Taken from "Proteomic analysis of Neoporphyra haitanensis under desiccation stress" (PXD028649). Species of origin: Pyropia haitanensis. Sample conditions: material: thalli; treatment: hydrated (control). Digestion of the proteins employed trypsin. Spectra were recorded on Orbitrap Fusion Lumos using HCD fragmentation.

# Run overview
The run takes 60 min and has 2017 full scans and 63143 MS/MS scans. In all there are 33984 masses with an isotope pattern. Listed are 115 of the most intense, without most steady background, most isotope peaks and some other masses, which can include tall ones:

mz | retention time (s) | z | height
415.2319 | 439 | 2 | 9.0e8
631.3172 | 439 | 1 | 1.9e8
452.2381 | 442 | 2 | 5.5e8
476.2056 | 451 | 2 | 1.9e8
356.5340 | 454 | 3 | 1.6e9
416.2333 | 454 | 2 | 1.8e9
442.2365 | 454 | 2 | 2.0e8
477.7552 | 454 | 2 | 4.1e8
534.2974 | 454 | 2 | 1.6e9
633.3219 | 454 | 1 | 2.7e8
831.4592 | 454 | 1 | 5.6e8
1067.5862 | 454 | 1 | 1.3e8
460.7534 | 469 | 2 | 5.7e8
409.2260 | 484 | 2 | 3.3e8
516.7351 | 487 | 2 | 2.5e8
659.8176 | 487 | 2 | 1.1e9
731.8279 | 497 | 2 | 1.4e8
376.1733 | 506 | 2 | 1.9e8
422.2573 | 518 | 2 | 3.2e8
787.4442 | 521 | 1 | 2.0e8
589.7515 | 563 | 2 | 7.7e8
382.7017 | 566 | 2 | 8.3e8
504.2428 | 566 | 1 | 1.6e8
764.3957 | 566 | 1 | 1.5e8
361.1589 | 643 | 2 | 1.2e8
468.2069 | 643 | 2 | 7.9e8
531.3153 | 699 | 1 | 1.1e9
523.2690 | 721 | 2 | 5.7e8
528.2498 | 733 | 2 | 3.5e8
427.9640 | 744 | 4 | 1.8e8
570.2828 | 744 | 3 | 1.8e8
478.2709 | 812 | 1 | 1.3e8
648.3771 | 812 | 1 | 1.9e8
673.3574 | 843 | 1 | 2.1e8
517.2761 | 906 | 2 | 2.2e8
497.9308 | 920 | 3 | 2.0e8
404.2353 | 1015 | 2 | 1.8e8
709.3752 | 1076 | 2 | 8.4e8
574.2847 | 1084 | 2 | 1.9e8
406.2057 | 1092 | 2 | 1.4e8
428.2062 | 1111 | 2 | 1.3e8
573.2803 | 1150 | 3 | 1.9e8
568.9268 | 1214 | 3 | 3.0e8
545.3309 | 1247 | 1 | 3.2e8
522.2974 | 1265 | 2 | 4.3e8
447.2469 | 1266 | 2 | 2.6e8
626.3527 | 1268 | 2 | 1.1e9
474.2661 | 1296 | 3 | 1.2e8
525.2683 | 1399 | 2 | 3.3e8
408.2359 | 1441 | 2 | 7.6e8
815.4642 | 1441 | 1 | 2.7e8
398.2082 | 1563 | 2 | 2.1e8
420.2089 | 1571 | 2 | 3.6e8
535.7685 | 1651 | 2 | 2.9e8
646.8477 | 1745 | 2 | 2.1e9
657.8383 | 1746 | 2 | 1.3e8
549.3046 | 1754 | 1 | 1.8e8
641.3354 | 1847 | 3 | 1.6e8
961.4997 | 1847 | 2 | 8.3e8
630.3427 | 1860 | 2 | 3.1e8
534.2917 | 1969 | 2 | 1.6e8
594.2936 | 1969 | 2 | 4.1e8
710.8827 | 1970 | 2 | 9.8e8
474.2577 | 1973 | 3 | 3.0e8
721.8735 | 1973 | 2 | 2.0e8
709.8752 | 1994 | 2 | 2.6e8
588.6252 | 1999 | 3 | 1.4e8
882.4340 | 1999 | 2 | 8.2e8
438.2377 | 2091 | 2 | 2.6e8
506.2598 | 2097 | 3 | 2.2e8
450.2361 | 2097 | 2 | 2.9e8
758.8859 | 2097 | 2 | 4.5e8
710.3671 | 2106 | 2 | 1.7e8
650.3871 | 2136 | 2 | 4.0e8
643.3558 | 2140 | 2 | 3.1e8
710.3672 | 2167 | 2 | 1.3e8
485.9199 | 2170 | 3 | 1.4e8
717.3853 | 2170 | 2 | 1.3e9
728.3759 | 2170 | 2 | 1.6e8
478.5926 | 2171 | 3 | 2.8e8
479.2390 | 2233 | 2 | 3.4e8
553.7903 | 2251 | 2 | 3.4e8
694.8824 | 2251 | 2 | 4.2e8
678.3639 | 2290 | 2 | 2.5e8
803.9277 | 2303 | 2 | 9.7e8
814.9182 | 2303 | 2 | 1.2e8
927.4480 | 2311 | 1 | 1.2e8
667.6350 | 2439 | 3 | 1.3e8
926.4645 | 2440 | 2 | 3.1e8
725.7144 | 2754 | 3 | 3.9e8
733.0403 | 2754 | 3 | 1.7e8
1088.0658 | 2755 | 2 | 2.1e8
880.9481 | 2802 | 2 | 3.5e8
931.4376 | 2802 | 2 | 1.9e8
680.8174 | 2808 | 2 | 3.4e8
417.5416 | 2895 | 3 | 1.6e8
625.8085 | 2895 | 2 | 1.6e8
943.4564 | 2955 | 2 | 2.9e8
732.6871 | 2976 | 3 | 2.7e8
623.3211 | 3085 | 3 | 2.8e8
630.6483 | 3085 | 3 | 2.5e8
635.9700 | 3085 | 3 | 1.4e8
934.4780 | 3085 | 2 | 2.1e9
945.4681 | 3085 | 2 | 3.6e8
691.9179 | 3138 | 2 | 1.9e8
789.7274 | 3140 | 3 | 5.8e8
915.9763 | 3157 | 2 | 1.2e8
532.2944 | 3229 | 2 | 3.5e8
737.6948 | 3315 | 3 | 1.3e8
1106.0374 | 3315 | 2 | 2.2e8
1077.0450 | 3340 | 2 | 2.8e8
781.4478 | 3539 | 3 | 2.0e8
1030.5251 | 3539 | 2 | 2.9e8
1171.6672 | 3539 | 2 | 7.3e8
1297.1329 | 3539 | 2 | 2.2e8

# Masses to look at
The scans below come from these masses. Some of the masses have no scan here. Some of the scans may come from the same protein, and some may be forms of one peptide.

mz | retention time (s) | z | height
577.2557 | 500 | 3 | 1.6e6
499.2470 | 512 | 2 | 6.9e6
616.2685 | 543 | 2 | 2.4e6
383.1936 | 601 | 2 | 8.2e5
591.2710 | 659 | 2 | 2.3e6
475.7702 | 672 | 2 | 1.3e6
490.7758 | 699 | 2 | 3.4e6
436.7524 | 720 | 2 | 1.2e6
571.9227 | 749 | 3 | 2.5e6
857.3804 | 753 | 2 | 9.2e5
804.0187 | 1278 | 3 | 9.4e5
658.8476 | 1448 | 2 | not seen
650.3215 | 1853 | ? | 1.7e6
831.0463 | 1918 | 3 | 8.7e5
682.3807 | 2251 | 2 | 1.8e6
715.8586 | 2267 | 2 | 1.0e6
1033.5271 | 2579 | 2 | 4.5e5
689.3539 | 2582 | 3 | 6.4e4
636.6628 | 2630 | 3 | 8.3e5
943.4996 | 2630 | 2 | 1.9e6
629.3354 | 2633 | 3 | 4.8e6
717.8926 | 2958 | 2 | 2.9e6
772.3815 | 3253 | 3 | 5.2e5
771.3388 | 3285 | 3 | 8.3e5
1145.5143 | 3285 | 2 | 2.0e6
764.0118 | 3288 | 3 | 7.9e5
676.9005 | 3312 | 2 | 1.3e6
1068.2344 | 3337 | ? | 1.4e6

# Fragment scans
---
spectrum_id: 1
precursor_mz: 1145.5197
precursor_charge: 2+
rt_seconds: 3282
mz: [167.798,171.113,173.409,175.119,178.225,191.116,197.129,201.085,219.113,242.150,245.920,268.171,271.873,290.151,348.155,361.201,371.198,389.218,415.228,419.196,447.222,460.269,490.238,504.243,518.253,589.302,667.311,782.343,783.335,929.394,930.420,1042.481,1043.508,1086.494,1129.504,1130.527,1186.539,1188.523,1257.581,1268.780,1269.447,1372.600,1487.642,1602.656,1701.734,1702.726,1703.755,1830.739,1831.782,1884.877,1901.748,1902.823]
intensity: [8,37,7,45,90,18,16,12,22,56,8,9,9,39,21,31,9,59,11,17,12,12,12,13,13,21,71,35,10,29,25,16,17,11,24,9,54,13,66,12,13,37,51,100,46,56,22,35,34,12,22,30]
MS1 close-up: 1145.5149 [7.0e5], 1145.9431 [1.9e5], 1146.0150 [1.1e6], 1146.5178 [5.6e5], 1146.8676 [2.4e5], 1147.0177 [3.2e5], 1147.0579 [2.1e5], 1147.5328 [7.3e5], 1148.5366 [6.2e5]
Fragment assignments:
175.119  y1 +R
290.151  y2 +D
504.243  y4 +DV
667.311  y5 +Y
782.343  y6 +D
929.394  y7 +F
1042.481  y8 +L
1129.504  y9 +S
1186.539  y10 +G
1257.581  y11 +A
1372.600  y12 +D
1487.642  y13 +D
1602.656  y14 +D
1701.734  y15 +V
1830.739  y16 +E
171.113  b2 +VA
242.150  b3 +A
389.218  b4 +F
589.302  b6 +AE
371.198  y3-H2O
1086.494  b11-H2O
191.116  int. AF-CO
201.085  int. AE
219.113  int. AF
348.155  int. FAE
419.196  int. AFAE
447.222  int. FAEV
1702.726  y15 isotope
First choice: VAAFAEVDDDAGSLFDYDVDR
P(correct): 0.99

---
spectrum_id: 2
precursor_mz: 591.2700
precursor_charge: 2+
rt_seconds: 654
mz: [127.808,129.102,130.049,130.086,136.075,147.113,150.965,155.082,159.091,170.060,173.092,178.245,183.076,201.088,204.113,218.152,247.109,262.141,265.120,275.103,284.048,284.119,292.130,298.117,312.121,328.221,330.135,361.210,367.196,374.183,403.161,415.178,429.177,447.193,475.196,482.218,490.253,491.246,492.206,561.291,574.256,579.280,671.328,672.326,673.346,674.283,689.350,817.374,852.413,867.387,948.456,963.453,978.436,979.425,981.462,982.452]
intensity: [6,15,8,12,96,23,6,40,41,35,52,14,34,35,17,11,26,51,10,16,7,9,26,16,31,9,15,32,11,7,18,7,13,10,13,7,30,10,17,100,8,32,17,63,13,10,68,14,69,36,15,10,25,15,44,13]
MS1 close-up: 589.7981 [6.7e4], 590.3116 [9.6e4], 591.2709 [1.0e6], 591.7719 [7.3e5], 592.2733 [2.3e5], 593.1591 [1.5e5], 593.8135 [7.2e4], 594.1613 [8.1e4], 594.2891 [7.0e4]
Fragment assignments:
147.113  y1 +K
262.141  y2 +D
361.210  y3 +V
490.253  y4 +E
561.291  y5 +A
689.350  y6 +Q
852.413  y7 +Y
981.462  y8 +E
201.088  b2 +EA
330.135  b3 +E
129.102  y1-H2O
130.086  y1-NH3
672.326  y6-NH3
963.453  y8-H2O
183.076  b2-H2O
312.121  b3-H2O
674.283  b6-H2O
173.092  a2
292.130  int. YQ
136.075  imm Y
First choice: EAEYQAEVDK
P(correct): 0.99

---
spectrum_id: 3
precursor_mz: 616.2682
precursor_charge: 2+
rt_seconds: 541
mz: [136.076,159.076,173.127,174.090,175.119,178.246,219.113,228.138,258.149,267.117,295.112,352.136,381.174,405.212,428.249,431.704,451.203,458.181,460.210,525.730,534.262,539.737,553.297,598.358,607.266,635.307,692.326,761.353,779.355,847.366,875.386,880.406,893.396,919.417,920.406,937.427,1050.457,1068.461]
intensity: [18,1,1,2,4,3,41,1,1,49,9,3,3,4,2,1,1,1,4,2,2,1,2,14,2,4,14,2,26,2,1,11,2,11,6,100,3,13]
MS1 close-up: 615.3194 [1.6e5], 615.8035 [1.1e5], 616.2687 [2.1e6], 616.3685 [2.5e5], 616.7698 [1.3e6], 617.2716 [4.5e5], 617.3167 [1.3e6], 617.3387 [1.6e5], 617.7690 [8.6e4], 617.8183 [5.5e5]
Fragment assignments:
175.119  y1 +R
405.212  y3 +TE
534.262  y4 +E
635.307  y5 +T
692.326  y6 +G
779.355  y7 +S
880.406  y8 +T
937.427  y9 +G
1068.461  y10 +M
295.112  b2 +YM
352.136  b3 +G
761.353  y7-H2O
381.174  y7-H2O^2+
431.704  y8-H2O^2+
919.417  y9-H2O
920.406  y9-NH3
460.210  y9-H2O^2+
1050.457  y10-H2O
525.730  y10-H2O^2+
267.117  a2
607.266  p-H2O^2+
159.076  int. GT
136.076  imm Y
First choice: YMGTSGTETER
P(correct): 0.99

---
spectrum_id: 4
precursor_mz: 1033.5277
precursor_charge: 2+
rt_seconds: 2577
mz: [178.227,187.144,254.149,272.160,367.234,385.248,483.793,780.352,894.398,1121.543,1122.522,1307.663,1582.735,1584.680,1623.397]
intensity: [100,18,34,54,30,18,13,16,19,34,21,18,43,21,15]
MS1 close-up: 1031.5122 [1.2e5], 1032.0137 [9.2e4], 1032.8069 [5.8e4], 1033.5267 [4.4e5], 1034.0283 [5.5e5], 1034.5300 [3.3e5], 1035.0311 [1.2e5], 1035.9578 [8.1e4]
Fragment assignments:
780.352  y6
894.398  y7 +N
1582.735  y14
272.160  b3 +GIT
385.248  b4 +L
254.149  b3-H2O
367.234  b4-H2O
First choice: GITLVSTSSVNLNNQEFDK
P(correct): 0.90

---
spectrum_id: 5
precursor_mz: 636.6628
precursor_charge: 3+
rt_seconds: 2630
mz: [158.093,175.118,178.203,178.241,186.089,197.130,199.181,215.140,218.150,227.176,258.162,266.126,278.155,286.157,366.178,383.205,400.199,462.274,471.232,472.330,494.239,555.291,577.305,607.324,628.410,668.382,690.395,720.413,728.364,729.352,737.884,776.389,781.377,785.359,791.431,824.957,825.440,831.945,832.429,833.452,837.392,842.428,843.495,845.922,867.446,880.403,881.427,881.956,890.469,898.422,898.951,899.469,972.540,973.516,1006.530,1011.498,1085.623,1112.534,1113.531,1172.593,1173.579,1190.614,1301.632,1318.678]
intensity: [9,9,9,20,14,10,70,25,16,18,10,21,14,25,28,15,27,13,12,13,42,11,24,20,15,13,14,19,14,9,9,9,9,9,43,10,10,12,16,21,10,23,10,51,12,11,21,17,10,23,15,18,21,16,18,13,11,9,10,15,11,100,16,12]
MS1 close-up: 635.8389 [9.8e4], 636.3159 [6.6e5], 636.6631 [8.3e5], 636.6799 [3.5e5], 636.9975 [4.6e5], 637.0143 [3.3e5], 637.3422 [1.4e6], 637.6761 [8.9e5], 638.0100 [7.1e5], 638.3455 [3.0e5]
Fragment assignments:
218.150  y2 +AK
898.422  y8
1011.498  y9 +L
1112.534  y10 +T
555.291  b5
278.155  b5^2+
668.382  b6 +I
737.884  b13^2+
845.922  b15^2+ +SE
881.427  b16^2+ +A
880.403  y8-H2O
867.446  y16-H2O^2+
729.352  b13-NH3^2+
837.392  b15-NH3^2+
1113.531  y10 isotope
First choice: RPAETIQTLLEAESEAK + a sodium ion in place of a proton (+21.982 Da) (site open)
P(correct): 0.90

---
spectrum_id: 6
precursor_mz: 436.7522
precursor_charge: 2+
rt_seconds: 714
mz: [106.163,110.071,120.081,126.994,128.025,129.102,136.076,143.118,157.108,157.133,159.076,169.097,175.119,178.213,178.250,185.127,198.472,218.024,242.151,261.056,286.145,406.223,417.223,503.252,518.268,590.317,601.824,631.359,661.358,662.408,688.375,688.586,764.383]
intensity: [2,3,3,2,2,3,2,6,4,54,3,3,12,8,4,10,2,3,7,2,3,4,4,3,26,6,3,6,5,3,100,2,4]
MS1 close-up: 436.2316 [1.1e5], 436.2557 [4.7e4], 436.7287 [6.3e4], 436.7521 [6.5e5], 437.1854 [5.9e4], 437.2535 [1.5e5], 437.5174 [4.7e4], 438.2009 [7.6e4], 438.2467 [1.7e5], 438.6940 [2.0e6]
Fragment assignments:
175.119  y1 +R
417.223  y3 +NQ
518.268  y4 +T
631.359  y5 +I
688.375  y6 +G
185.127  b2 +AI
242.151  b3 +G
157.108  y1-H2O
157.133  a2
First choice: AIGITNQR
P(correct): 0.99

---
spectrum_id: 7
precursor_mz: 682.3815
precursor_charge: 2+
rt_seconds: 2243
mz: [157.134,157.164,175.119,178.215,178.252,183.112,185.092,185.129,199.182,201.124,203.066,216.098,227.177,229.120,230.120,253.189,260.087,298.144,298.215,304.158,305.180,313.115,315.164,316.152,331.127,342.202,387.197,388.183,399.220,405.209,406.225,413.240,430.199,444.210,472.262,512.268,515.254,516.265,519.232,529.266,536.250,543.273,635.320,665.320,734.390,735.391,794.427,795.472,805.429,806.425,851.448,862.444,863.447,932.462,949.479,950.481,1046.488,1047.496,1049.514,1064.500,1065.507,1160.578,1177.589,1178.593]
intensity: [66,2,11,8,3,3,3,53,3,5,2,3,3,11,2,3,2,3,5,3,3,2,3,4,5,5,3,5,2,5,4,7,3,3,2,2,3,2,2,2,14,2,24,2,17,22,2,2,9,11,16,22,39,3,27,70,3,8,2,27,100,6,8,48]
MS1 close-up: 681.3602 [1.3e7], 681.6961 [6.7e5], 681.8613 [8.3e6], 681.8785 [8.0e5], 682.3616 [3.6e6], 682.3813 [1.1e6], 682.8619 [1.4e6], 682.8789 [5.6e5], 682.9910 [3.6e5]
Fragment assignments:
305.180  y3 +TGK
794.427  y8
851.448  y9 +G
185.129  b2 +AL
298.215  b3 +L
413.240  b4 +D
157.134  a2
342.202  int. LLD
First choice: ALLDVGLSSTTTGK via the M+1 peak
P(correct): 0.65

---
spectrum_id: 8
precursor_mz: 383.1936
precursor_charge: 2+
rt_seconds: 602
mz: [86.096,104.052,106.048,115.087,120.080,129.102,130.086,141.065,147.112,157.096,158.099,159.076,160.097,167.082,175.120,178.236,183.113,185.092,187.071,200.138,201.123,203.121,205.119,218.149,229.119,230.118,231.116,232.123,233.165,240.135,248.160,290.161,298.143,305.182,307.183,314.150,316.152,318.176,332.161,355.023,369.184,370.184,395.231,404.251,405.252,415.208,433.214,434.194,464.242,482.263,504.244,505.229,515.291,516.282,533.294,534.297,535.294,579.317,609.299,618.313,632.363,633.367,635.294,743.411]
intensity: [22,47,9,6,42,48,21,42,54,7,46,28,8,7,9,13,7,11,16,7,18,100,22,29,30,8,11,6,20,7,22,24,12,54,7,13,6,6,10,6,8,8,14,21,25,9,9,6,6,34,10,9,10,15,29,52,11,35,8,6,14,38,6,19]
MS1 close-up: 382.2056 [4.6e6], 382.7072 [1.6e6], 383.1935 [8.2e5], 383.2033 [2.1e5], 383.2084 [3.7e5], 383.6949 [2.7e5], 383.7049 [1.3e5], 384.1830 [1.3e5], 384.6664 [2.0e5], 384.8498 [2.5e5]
Fragment assignments:
147.112  y1 +K
248.160  y2 +T
395.231  y3 +F
482.263  y4 +S
579.317  y5 +P
290.161  y5^2+
187.071  b2 +AD
129.102  y1-H2O
130.086  y1-NH3
464.242  y4-H2O
159.076  a2
314.150  int. PSF-H2O
332.161  int. PSF
120.080  imm F
First choice: ADPSFTK
P(correct): 0.80
Probable second peptide in the scan: MVEVSAK, charge 2, m/z 382.21; its peaks: y2 218.149, b2 231.116, y3 305.182, y4 404.251, y5 533.294, y6 632.363

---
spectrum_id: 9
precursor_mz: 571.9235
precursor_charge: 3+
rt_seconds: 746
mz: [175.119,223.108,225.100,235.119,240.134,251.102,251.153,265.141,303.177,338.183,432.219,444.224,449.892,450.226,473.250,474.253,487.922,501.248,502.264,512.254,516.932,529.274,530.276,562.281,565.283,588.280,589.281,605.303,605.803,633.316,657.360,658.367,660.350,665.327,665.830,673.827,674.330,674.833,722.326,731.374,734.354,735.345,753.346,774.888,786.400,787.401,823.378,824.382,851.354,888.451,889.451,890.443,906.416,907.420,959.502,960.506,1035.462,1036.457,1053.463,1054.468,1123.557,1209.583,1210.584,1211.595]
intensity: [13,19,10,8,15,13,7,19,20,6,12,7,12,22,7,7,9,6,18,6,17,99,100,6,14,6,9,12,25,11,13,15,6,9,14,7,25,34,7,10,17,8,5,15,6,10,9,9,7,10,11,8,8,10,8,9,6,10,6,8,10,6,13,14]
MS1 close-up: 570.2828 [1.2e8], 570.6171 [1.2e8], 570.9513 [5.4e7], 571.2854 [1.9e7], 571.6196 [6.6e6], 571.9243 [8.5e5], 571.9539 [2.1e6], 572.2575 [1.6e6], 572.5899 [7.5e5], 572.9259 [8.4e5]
Fragment assignments:
175.119  y1 +R
502.264  y4 +NNV
633.316  y5 +M
734.354  y6 +T
235.119  b2 +HP
851.354  b8
474.253  b5-H2O
589.281  b6-H2O
First choice: HPTVGDDEETMNNVR
P(correct): 0.90

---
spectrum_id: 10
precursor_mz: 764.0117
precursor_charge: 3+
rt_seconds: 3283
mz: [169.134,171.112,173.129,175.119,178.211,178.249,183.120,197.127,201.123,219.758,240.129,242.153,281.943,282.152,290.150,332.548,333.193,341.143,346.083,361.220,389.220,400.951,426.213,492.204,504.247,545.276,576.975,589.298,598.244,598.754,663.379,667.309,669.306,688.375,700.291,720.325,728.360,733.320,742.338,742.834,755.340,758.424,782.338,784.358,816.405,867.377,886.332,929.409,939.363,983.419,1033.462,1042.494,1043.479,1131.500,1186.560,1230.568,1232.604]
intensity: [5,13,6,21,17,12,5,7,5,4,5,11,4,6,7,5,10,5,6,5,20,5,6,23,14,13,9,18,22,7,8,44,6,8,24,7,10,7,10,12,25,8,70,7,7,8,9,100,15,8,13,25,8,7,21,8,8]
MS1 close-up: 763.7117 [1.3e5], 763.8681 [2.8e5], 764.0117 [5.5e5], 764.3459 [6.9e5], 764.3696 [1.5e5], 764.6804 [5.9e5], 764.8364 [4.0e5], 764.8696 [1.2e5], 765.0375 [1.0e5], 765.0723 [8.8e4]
Same neutral mass as scan 1, at another charge and at about the same time. The peaks in common include that scan's y1, y2, y4, y5, y6, y7, y8 and y10.
Fragment assignments:
175.119  y1 +R
290.150  y2 +D
504.247  y4 +DV
667.309  y5 +Y
782.338  y6 +D
929.409  y7 +F
1042.494  y8 +L
1186.560  y10 +GS
171.112  b2 +VA
242.153  b3 +A
389.220  b4 +F
589.298  b6 +AE
688.375  b7 +V
1033.462  b10 +DDD
173.129  int. SL-CO
201.123  int. SL
First choice: VAAFAEVDDDAGSLFDYDVDR
P(correct): 0.99

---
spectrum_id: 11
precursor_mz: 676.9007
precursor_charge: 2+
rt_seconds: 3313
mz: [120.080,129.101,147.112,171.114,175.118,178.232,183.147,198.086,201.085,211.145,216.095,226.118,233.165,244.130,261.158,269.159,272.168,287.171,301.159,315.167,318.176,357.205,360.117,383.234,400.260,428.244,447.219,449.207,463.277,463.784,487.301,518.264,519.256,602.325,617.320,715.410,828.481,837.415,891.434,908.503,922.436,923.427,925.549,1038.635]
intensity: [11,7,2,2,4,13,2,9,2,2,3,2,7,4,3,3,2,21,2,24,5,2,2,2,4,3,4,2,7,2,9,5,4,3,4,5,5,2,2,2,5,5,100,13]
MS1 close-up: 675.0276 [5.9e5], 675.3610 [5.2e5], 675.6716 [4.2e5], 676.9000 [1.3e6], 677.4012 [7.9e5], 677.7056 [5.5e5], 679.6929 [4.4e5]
Fragment assignments:
175.118  y1 +R
487.301  y4 +LAQ
602.325  y5 +D
715.410  y6 +L
828.481  y7 +L
925.549  y8 +P
463.277  y8^2+
1038.635  y9 +I
216.095  b3 +ASG
315.167  b4 +V
428.244  b5 +I
908.503  y8-NH3
198.086  b3-H2O
287.171  a4
211.145  int. IP
226.118  int. SGV-H2O
244.130  int. SGV
First choice: ASGVIPLLDLAQR
P(correct): 0.99

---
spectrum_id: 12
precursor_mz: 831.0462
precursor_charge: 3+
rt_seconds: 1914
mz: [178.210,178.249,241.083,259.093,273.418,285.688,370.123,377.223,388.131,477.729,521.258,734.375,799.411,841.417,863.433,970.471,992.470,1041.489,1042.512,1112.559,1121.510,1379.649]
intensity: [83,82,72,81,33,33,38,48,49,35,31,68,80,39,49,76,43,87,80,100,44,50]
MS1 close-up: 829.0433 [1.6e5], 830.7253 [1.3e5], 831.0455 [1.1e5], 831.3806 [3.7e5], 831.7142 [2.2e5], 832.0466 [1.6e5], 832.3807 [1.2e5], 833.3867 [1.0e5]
Fragment assignments:
377.223  y3 +MVK
734.375  y6 +EEV
863.433  y7 +E
992.470  y8 +E
1121.510  y9 +E
841.417  b8
970.471  b9 +E
1041.489  b10 +A
521.258  b10^2+
1112.559  b11 +A
241.083  int. EE-H2O
259.093  int. EE
First choice: SPVVHGTYEAAEEEEEEEVMVK
P(correct): 0.90

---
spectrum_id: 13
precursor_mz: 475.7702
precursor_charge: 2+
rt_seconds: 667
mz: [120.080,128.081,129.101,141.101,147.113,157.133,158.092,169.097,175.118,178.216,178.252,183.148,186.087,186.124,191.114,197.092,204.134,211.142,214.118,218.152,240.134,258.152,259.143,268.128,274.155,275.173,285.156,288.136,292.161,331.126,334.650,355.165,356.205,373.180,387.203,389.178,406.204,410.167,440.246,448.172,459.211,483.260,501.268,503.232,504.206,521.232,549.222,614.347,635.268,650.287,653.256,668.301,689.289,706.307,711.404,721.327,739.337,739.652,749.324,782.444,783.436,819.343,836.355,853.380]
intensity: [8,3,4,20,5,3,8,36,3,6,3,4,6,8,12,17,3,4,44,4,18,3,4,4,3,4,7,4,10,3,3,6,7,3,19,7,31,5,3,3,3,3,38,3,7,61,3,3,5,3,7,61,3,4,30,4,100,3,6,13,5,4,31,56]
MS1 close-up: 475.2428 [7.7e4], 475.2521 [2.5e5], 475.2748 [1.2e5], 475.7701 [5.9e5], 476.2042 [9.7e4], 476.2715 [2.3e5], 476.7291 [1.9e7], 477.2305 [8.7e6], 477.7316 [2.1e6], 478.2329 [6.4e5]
Fragment assignments:
147.113  y1 +K
275.173  y2 +Q
501.268  y4 +PE
614.347  y5 +L
711.404  y6 +P
356.205  y6^2+
782.444  y7 +A
440.246  y8^2+ +P
169.097  b2 +AP
240.134  b3 +A
129.101  y1-H2O
483.260  y4-H2O
141.101  a2
First choice: APAPLPEQK
P(correct): 0.99

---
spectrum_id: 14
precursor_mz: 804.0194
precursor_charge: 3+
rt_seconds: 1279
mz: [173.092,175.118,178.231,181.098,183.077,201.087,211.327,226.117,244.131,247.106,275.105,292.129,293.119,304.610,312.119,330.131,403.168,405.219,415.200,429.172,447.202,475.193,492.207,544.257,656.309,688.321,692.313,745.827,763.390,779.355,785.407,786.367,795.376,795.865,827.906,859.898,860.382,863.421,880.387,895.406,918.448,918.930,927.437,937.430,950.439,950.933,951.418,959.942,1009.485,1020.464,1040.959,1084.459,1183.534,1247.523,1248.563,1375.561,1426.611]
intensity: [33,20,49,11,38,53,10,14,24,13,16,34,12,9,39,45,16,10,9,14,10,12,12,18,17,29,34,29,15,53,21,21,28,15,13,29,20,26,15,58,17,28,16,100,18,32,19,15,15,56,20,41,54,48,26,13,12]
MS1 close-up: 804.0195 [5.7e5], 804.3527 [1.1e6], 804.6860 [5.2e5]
Against scan 3, the neutral mass is about 1178.51 Da heavier. Shared peaks include that scan's y1, y6, y7, y8 and y9.
Fragment assignments:
175.118  y1 +R
692.313  y6
779.355  y7 +S
880.387  y8 +T
937.430  y9 +G
1084.459  y10 +M(+15.99)
1247.523  y11 +Y
688.321  y12^2+ +K
745.827  y13^2+ +D
895.406  y16^2+ +AEV
1040.959  y18^2+ +YQ
201.087  b2 +EA
330.131  b3 +E
1020.464  y10-CH4SO
656.309  y12-CH4SO^2+
786.367  y14-H2O^2+
950.439  y17-H2O^2+
950.933  y17-NH3^2+
183.077  b2-H2O
312.119  b3-H2O
173.092  a2
244.131  int. DK
292.129  int. YQ
492.207  int. AEYQ
First choice: EAEYQAEVDKYM(+15.99)GTSGTETER
P(correct): 0.99

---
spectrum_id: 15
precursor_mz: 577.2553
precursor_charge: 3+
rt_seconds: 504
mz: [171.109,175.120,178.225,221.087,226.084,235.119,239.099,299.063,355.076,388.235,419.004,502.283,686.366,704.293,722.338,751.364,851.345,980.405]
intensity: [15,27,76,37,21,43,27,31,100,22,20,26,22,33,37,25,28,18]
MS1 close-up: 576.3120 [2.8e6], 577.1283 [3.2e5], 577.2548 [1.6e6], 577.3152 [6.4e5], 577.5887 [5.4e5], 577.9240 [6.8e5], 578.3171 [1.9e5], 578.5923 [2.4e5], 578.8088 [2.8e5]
Compared with scan 9, this peptide measures about 16.00 Da heavier. Shared peaks include scan 9's b2, b8 and y1.
Fragment assignments:
175.120  y1 +R
388.235  y3 +NV
502.283  y4 +N
235.119  b2 +HP
851.345  b8
980.405  b9 +E
686.366  y6-CH4SO
704.293  b7-H2O
First choice: HPTVGDDEETM(+15.99)NNVR
P(correct): 0.90

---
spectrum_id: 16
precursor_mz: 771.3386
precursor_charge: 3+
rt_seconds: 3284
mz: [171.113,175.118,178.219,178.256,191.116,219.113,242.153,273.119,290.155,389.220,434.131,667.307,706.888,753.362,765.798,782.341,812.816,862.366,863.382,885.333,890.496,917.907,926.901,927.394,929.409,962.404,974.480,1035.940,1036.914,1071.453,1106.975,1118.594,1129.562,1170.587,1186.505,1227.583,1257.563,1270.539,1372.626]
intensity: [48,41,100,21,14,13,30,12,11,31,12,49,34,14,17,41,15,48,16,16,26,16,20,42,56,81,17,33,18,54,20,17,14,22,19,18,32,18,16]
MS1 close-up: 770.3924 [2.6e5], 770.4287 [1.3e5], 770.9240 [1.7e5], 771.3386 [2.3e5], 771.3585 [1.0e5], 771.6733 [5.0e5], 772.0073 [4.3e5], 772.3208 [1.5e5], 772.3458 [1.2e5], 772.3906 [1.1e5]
Relative to scan 1, this peptide measures about 21.97 Da heavier. The peaks in common include scan 1's b3, b4, y1, y5, y6, y7, y11 and y12.
Fragment assignments:
175.118  y1 +R
667.307  y5
782.341  y6 +D
929.409  y7 +F
1257.563  y11
1372.626  y12 +D
812.816  y14^2+ +D(+21.98)D
862.366  y15^2+ +V
926.901  y16^2+ +E
962.404  y17^2+ +A
1035.940  y18^2+ +F
1071.453  y19^2+ +A
1106.975  y20^2+ +A
171.113  b2 +VA
242.153  b3 +A
389.220  b4 +F
1270.539  b13
273.119  y2-NH3
219.113  int. AF
927.394  y16^2+ isotope
First choice: VAAFAEVDDDAGSLFDYDVDR with a sodium ion in place of a proton (+21.982 Da) (unlocalised)
P(correct): 0.90

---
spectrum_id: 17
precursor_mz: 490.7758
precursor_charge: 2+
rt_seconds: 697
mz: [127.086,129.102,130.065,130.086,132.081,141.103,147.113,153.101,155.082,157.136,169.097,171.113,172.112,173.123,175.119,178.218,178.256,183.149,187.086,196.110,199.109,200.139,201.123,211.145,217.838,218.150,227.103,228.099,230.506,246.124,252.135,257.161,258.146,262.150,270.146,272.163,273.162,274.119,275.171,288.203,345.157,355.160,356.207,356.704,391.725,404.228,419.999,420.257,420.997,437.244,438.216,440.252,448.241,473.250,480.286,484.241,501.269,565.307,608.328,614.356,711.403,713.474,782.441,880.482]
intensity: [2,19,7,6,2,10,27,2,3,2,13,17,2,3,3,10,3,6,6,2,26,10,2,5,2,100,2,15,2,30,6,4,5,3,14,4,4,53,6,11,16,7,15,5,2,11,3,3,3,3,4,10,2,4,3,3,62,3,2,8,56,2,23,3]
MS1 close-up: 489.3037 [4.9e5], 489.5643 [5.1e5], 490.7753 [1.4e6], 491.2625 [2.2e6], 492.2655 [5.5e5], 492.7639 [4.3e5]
Fragment assignments:
147.113  y1 +K
275.171  y2 +Q
501.269  y4 +PE
614.356  y5 +L
711.403  y6 +P
356.207  y6^2+
782.441  y7 +A
391.725  y7^2+
440.252  y8^2+ +P
199.109  b2 +TP
270.146  b3 +A
480.286  b5 +PL
129.102  y1-H2O
130.086  y1-NH3
257.161  y2-H2O
258.146  y2-NH3
484.241  y4-NH3
252.135  b3-H2O
171.113  a2
141.103  int. PA-CO
169.097  int. PA
183.149  int. PL-CO
211.145  int. PL
227.103  int. PE
355.160  int. PEQ
437.244  int. PLPE
First choice: TPAPLPEQK
P(correct): 0.99

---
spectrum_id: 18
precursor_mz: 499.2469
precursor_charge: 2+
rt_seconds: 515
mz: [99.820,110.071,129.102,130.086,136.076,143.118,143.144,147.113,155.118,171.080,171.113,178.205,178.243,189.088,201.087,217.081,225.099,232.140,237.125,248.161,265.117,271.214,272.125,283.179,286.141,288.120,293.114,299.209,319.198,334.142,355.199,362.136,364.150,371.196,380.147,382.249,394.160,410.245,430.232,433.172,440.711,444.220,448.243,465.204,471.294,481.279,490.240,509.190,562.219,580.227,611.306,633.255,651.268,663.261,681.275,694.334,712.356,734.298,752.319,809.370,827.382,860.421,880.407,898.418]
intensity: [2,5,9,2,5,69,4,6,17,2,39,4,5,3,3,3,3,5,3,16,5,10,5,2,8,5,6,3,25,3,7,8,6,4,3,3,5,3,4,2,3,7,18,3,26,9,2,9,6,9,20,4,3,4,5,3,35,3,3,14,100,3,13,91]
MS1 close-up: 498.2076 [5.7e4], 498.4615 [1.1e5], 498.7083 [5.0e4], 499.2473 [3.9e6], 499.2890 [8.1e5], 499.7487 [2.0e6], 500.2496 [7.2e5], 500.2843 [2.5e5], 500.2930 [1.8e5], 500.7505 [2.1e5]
Fragment assignments:
147.113  y1 +K
248.161  y2 +T
319.198  y3 +A
448.243  y4 +E
611.306  y5 +Y
712.356  y6 +T
827.382  y7 +D
898.418  y8 +A
171.113  b2 +VA
286.141  b3 +D
129.102  y1-H2O
130.086  y1-NH3
430.232  y4-H2O
694.334  y6-H2O
809.370  y7-H2O
880.407  y8-H2O
440.711  y8-H2O^2+
143.118  a2
490.240  p-H2O^2+
189.088  int. DT-CO
201.087  int. EA
217.081  int. DT
237.125  int. TY-CO
265.117  int. TY
288.120  int. ADT
293.114  int. YE
362.136  int. DTY-H2O
364.150  int. YEA
380.147  int. DTY
394.160  int. TYE
509.190  int. DTYE
136.076  imm Y
First choice: VADTYEATK
P(correct): 0.99

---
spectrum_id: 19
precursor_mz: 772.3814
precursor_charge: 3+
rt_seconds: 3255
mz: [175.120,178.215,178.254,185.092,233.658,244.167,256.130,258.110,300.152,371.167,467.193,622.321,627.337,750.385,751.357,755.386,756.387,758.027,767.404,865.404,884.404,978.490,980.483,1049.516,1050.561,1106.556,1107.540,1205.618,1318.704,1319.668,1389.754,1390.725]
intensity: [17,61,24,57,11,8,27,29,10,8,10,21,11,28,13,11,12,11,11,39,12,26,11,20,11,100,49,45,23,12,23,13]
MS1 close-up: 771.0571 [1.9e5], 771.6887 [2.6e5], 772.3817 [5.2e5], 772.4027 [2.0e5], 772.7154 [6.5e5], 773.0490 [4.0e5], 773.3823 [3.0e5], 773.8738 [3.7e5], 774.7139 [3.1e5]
Fragment assignments:
175.120  y1 +R
622.321  y6
750.385  y7 +Q
865.404  y8 +D
978.490  y9 +L
1049.516  y10 +A
1106.556  y11 +G
1205.618  y12 +V
1318.704  y13 +L
1389.754  y14 +A
185.092  b2 +(+42.01)-AA
256.130  b3 +A
467.193  b6-H2O
258.110  int. AAD
First choice: (+42.01)-AAADGGGGGGAAAALVGALDQGTTSTR
P(correct): 0.90

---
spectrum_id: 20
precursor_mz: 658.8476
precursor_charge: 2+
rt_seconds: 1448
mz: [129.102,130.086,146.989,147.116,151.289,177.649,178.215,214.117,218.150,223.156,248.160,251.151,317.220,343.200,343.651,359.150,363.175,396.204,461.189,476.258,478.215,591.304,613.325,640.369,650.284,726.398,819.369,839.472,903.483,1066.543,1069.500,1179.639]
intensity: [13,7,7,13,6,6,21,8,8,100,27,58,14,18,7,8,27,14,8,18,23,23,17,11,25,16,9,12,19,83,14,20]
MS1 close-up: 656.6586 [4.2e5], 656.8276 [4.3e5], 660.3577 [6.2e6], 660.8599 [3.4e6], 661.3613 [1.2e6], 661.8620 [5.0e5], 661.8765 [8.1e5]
Fragment assignments:
248.160  y2 +TK
478.215  y4 +DD
591.304  y5 +I
903.483  y8 +AQI
1066.543  y9 +Y
1179.639  y10 +I
251.151  b2 +HI
726.398  b6
839.472  b7 +I
129.102  y1-H2O
130.086  y1-NH3
461.189  y4-NH3
396.204  b3-H2O
223.156  a2
First choice: HIYAQIIDDTK
P(correct): 0.99

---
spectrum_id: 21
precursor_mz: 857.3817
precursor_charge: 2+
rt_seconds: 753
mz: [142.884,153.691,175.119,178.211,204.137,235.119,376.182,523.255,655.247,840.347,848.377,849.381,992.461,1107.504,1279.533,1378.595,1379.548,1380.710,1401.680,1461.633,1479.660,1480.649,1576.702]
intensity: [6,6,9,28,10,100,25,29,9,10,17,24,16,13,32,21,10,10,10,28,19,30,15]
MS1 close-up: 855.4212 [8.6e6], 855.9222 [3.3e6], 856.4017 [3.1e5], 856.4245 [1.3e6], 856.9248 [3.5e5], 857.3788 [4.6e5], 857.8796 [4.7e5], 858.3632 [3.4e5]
Fragment assignments:
175.119  y1 +R
992.461  y8
1279.533  y11 +GDD
1378.595  y12 +V
1479.660  y13 +T
1576.702  y14 +P
235.119  b2 +HP
1461.633  y13-H2O
655.247  b12-NH3^2+
848.377  p-H2O^2+
First choice: HPTVGDDEETMNNVR
P(correct): 0.90

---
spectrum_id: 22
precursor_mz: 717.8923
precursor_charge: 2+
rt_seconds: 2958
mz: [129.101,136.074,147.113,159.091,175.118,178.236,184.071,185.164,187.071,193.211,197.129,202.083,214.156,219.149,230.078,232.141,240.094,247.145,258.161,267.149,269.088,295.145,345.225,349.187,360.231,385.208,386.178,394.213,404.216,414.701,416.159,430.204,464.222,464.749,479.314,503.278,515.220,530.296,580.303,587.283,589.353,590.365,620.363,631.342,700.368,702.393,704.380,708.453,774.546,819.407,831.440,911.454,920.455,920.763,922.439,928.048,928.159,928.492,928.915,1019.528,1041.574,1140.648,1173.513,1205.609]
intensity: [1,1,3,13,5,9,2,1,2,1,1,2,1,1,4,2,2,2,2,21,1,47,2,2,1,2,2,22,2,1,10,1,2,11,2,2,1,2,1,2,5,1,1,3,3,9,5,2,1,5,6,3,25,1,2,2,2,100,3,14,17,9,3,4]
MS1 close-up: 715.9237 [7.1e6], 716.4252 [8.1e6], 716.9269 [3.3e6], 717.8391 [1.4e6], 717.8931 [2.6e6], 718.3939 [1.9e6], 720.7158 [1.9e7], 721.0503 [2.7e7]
Fragment assignments:
175.118  y1 +R
530.296  y4 +NQL
631.342  y5 +T
702.393  y6 +A
831.440  y7 +E
928.492  y8 +P
464.749  y8^2+
1041.574  y9 +L
1140.648  y10 +V
295.145  b2 +FF
394.213  b3 +V
1019.528  b9
911.454  y8-NH3
267.149  a2
219.149  int. FV-CO
247.145  int. FV
360.231  int. FVL
First choice: FFVLPEATNQLR
P(correct): 0.99
Probable second peptide in the scan: NDWVTDDMILGR, charge 2, m/z 717.84; its peaks: b2 230.078, y2 232.141, y3 345.225, b3 416.159, y5 589.353, y6 704.380, y7 819.407, y8 920.455, y10 1205.609

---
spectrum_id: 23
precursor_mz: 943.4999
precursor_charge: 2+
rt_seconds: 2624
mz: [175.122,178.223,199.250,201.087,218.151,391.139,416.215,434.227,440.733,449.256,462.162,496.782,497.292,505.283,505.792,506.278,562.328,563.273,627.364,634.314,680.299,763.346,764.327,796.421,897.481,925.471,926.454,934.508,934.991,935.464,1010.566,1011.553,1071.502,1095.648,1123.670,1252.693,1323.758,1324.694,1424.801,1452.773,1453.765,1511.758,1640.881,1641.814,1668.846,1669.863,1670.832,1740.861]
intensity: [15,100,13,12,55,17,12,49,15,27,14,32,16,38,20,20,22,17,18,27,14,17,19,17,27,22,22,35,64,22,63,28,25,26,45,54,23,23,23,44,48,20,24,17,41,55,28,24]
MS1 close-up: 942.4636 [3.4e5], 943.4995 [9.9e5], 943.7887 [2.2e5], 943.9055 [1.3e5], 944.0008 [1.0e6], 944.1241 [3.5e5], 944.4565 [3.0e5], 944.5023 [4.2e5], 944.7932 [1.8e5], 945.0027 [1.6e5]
Fragment assignments:
218.151  y2 +AK
434.227  y4 +SE
563.273  y5 +E
763.346  y7 +EA
897.481  b8
1010.566  b9 +L
505.792  b9^2+
562.328  b10^2+ +L
1252.693  b11 +E
1452.773  b13 +AE
1668.846  b15 +SE
416.215  y4-H2O
440.733  b8-NH3^2+
496.782  b9-H2O^2+
934.991  p-NH3^2+
201.087  int. AE
1453.765  b13 isotope
1669.863  b15 isotope
First choice: RPAETIQTLLEAESEAK
P(correct): 0.99

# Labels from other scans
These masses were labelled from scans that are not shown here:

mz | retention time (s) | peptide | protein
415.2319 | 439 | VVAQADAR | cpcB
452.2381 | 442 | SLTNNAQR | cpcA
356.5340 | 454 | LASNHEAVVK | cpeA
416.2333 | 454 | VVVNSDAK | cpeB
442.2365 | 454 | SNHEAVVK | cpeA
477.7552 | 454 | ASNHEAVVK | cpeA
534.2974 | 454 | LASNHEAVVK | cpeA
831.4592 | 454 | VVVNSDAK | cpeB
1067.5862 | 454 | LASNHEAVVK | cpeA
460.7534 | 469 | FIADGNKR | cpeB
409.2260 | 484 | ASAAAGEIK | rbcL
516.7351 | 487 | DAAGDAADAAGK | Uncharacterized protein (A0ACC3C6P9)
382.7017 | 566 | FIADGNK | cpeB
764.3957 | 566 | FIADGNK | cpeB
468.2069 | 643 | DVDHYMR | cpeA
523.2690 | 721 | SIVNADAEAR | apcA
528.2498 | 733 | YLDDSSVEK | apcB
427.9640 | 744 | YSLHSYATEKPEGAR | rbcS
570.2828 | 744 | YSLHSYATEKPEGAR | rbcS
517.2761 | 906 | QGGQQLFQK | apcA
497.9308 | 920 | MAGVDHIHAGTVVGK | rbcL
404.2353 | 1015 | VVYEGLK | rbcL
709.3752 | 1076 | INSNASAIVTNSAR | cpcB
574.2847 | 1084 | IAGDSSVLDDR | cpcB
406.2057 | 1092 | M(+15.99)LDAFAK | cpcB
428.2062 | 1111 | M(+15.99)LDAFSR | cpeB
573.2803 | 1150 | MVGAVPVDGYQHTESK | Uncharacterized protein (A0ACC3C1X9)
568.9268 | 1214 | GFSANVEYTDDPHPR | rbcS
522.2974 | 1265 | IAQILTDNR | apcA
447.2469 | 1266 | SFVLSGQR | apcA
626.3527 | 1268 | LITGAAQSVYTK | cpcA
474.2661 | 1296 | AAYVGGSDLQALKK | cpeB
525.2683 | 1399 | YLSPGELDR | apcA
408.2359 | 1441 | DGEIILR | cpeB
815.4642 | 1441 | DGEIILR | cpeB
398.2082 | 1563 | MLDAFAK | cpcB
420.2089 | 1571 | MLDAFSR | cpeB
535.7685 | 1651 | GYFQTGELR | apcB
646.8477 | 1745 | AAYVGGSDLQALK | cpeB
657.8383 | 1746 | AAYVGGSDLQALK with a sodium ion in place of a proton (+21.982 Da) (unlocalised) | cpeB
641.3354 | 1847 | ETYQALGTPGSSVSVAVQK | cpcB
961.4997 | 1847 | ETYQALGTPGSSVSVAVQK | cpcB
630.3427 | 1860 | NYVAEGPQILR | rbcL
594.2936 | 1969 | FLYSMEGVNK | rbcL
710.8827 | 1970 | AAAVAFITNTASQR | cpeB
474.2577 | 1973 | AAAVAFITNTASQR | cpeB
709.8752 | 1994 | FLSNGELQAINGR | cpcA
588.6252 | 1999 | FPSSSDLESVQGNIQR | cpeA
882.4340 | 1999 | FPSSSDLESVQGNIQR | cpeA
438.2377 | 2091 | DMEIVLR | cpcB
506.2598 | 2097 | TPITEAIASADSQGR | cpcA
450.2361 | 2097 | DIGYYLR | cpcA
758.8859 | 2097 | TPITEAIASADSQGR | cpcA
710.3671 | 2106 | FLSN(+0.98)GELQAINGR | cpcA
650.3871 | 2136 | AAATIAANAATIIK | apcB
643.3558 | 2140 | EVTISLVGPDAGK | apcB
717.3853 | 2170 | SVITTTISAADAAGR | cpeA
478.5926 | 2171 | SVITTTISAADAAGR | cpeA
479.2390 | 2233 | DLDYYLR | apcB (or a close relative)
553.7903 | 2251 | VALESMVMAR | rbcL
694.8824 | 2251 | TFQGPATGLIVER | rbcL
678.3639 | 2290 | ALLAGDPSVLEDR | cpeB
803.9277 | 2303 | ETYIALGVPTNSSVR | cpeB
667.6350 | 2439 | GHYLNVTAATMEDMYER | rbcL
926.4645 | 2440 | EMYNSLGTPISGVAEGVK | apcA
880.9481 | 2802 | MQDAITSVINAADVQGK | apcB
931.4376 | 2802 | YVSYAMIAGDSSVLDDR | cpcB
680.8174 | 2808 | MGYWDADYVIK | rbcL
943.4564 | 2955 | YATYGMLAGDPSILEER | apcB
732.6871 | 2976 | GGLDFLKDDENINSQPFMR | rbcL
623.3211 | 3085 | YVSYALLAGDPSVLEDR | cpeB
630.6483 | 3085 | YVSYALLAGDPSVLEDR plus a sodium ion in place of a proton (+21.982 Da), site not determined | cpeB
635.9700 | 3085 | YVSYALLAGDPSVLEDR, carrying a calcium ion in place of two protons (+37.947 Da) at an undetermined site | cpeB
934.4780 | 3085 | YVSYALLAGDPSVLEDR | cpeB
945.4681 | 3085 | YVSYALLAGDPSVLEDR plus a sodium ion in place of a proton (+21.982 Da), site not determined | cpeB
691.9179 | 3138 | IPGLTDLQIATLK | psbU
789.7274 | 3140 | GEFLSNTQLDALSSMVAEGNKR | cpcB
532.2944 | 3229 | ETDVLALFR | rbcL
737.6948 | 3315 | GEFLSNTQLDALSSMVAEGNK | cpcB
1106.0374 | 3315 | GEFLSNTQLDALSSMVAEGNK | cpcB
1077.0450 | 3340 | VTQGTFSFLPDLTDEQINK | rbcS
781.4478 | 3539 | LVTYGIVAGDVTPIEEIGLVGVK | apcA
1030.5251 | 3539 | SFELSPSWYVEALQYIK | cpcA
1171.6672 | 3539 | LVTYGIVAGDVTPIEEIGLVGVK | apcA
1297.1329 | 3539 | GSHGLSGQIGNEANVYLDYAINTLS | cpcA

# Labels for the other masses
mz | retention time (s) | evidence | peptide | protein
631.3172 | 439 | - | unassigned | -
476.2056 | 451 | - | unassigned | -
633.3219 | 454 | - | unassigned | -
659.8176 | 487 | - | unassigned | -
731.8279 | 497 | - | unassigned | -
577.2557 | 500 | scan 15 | HPTVGDDEETM(+15.99)NNVR | Uncharacterized protein (A0ACC3CCW0)
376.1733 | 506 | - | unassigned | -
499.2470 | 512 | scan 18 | VADTYEATK | Uncharacterized protein (A0ACC3BLW1)
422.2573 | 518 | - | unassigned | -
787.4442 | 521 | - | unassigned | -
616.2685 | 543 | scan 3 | YMGTSGTETER | Uncharacterized protein (A0ACC3BLW1)
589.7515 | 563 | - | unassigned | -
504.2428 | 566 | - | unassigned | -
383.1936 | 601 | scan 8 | ADPSFTK (uncertain) | Uncharacterized protein (A0ACC3BJQ7), if the peptide is right
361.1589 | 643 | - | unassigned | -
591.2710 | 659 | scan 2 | EAEYQAEVDK | Uncharacterized protein (A0ACC3BLW1)
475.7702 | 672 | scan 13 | APAPLPEQK | a variant or close relative of Uncharacterized protein (A0ACC3CCW0)
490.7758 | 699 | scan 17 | TPAPLPEQK | Uncharacterized protein (A0ACC3CCW0)
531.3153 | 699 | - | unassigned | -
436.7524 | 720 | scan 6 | AIGITNQR | glycerol kinase (T1UNU8)
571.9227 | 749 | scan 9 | HPTVGDDEETMNNVR | Uncharacterized protein (A0ACC3CCW0)
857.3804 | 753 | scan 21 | HPTVGDDEETMNNVR | Uncharacterized protein (A0ACC3CCW0)
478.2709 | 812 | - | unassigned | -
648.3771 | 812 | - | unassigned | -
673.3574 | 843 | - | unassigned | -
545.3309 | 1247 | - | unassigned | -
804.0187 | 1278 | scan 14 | EAEYQAEVDKYM(+15.99)GTSGTETER | Uncharacterized protein (A0ACC3BLW1)
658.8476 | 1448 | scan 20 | HIYAQIIDDTK | rpl18
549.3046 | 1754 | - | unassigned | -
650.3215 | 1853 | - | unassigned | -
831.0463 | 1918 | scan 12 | SPVVHGTYEAAEEEEEEEVMVK | Uncharacterized protein (A0ACC3CCW0)
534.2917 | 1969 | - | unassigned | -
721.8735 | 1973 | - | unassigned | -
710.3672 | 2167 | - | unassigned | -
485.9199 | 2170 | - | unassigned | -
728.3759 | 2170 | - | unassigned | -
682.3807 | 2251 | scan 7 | ALLDVGLSSTTTGK via the M+1 peak (uncertain) | Uncharacterized protein (A0ACC3BJQ7), if the peptide is right
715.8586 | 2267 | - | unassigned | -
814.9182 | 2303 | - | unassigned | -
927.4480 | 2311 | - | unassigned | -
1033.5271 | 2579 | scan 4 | GITLVSTSSVNLNNQEFDK | rpl18
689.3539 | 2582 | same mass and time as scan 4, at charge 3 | GITLVSTSSVNLNNQEFDK | rpl18
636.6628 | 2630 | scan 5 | RPAETIQTLLEAESEAK with a sodium ion in place of a proton (+21.982 Da); the site is not settled | Uncharacterized protein (A0ACC3BLW1)
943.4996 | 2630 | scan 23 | RPAETIQTLLEAESEAK | Uncharacterized protein (A0ACC3BLW1)
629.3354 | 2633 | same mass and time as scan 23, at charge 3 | RPAETIQTLLEAESEAK | Uncharacterized protein (A0ACC3BLW1)
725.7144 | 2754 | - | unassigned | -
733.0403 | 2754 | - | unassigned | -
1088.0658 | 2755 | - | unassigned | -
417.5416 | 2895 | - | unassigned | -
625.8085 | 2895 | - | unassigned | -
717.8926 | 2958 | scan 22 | FFVLPEATNQLR | Uncharacterized protein (A0ACC3BSZ6)
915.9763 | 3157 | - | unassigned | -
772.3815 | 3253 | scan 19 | (+42.01)-AAADGGGGGGAAAALVGALDQGTTSTR | glycerol kinase (T1UNU8)
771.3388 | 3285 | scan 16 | VAAFAEVDDDAGSLFDYDVDR plus a sodium ion in place of a proton (+21.982 Da), site not determined | Uncharacterized protein (A0ACC3BKR5)
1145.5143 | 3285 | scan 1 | VAAFAEVDDDAGSLFDYDVDR | Uncharacterized protein (A0ACC3BKR5)
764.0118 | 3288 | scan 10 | VAAFAEVDDDAGSLFDYDVDR | Uncharacterized protein (A0ACC3BKR5)
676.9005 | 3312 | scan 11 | ASGVIPLLDLAQR | Uncharacterized protein (A0ACC3BUZ6)
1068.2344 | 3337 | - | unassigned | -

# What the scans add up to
- Scans 2, 3, 5, 14, 18 and 23: 5 peptides of Uncharacterized protein (I4F81_001501, A0ACC3BLW1, Pyropia yezoensis). These scans cover residues 5-21, 54-74 and 83-91 of its 118 residues.
- Scans 4 and 20: 2 peptides of Large ribosomal subunit protein uL18c (rpl18, M9PRS6, Pyropia haitanensis). These scans cover residues 37-66 of its 120 residues.
- Scans 6 and 19: 2 peptides of glycerol kinase (T1UNU8, Pyropia haitanensis). These scans cover residues 2-28 and 88-95 of its 576 residues.
- Scans 9, 12, 13, 15, 17 and 21: 4 peptides of Uncharacterized protein (I4F81_010504, A0ACC3CCW0, Pyropia yezoensis) or of its close relatives.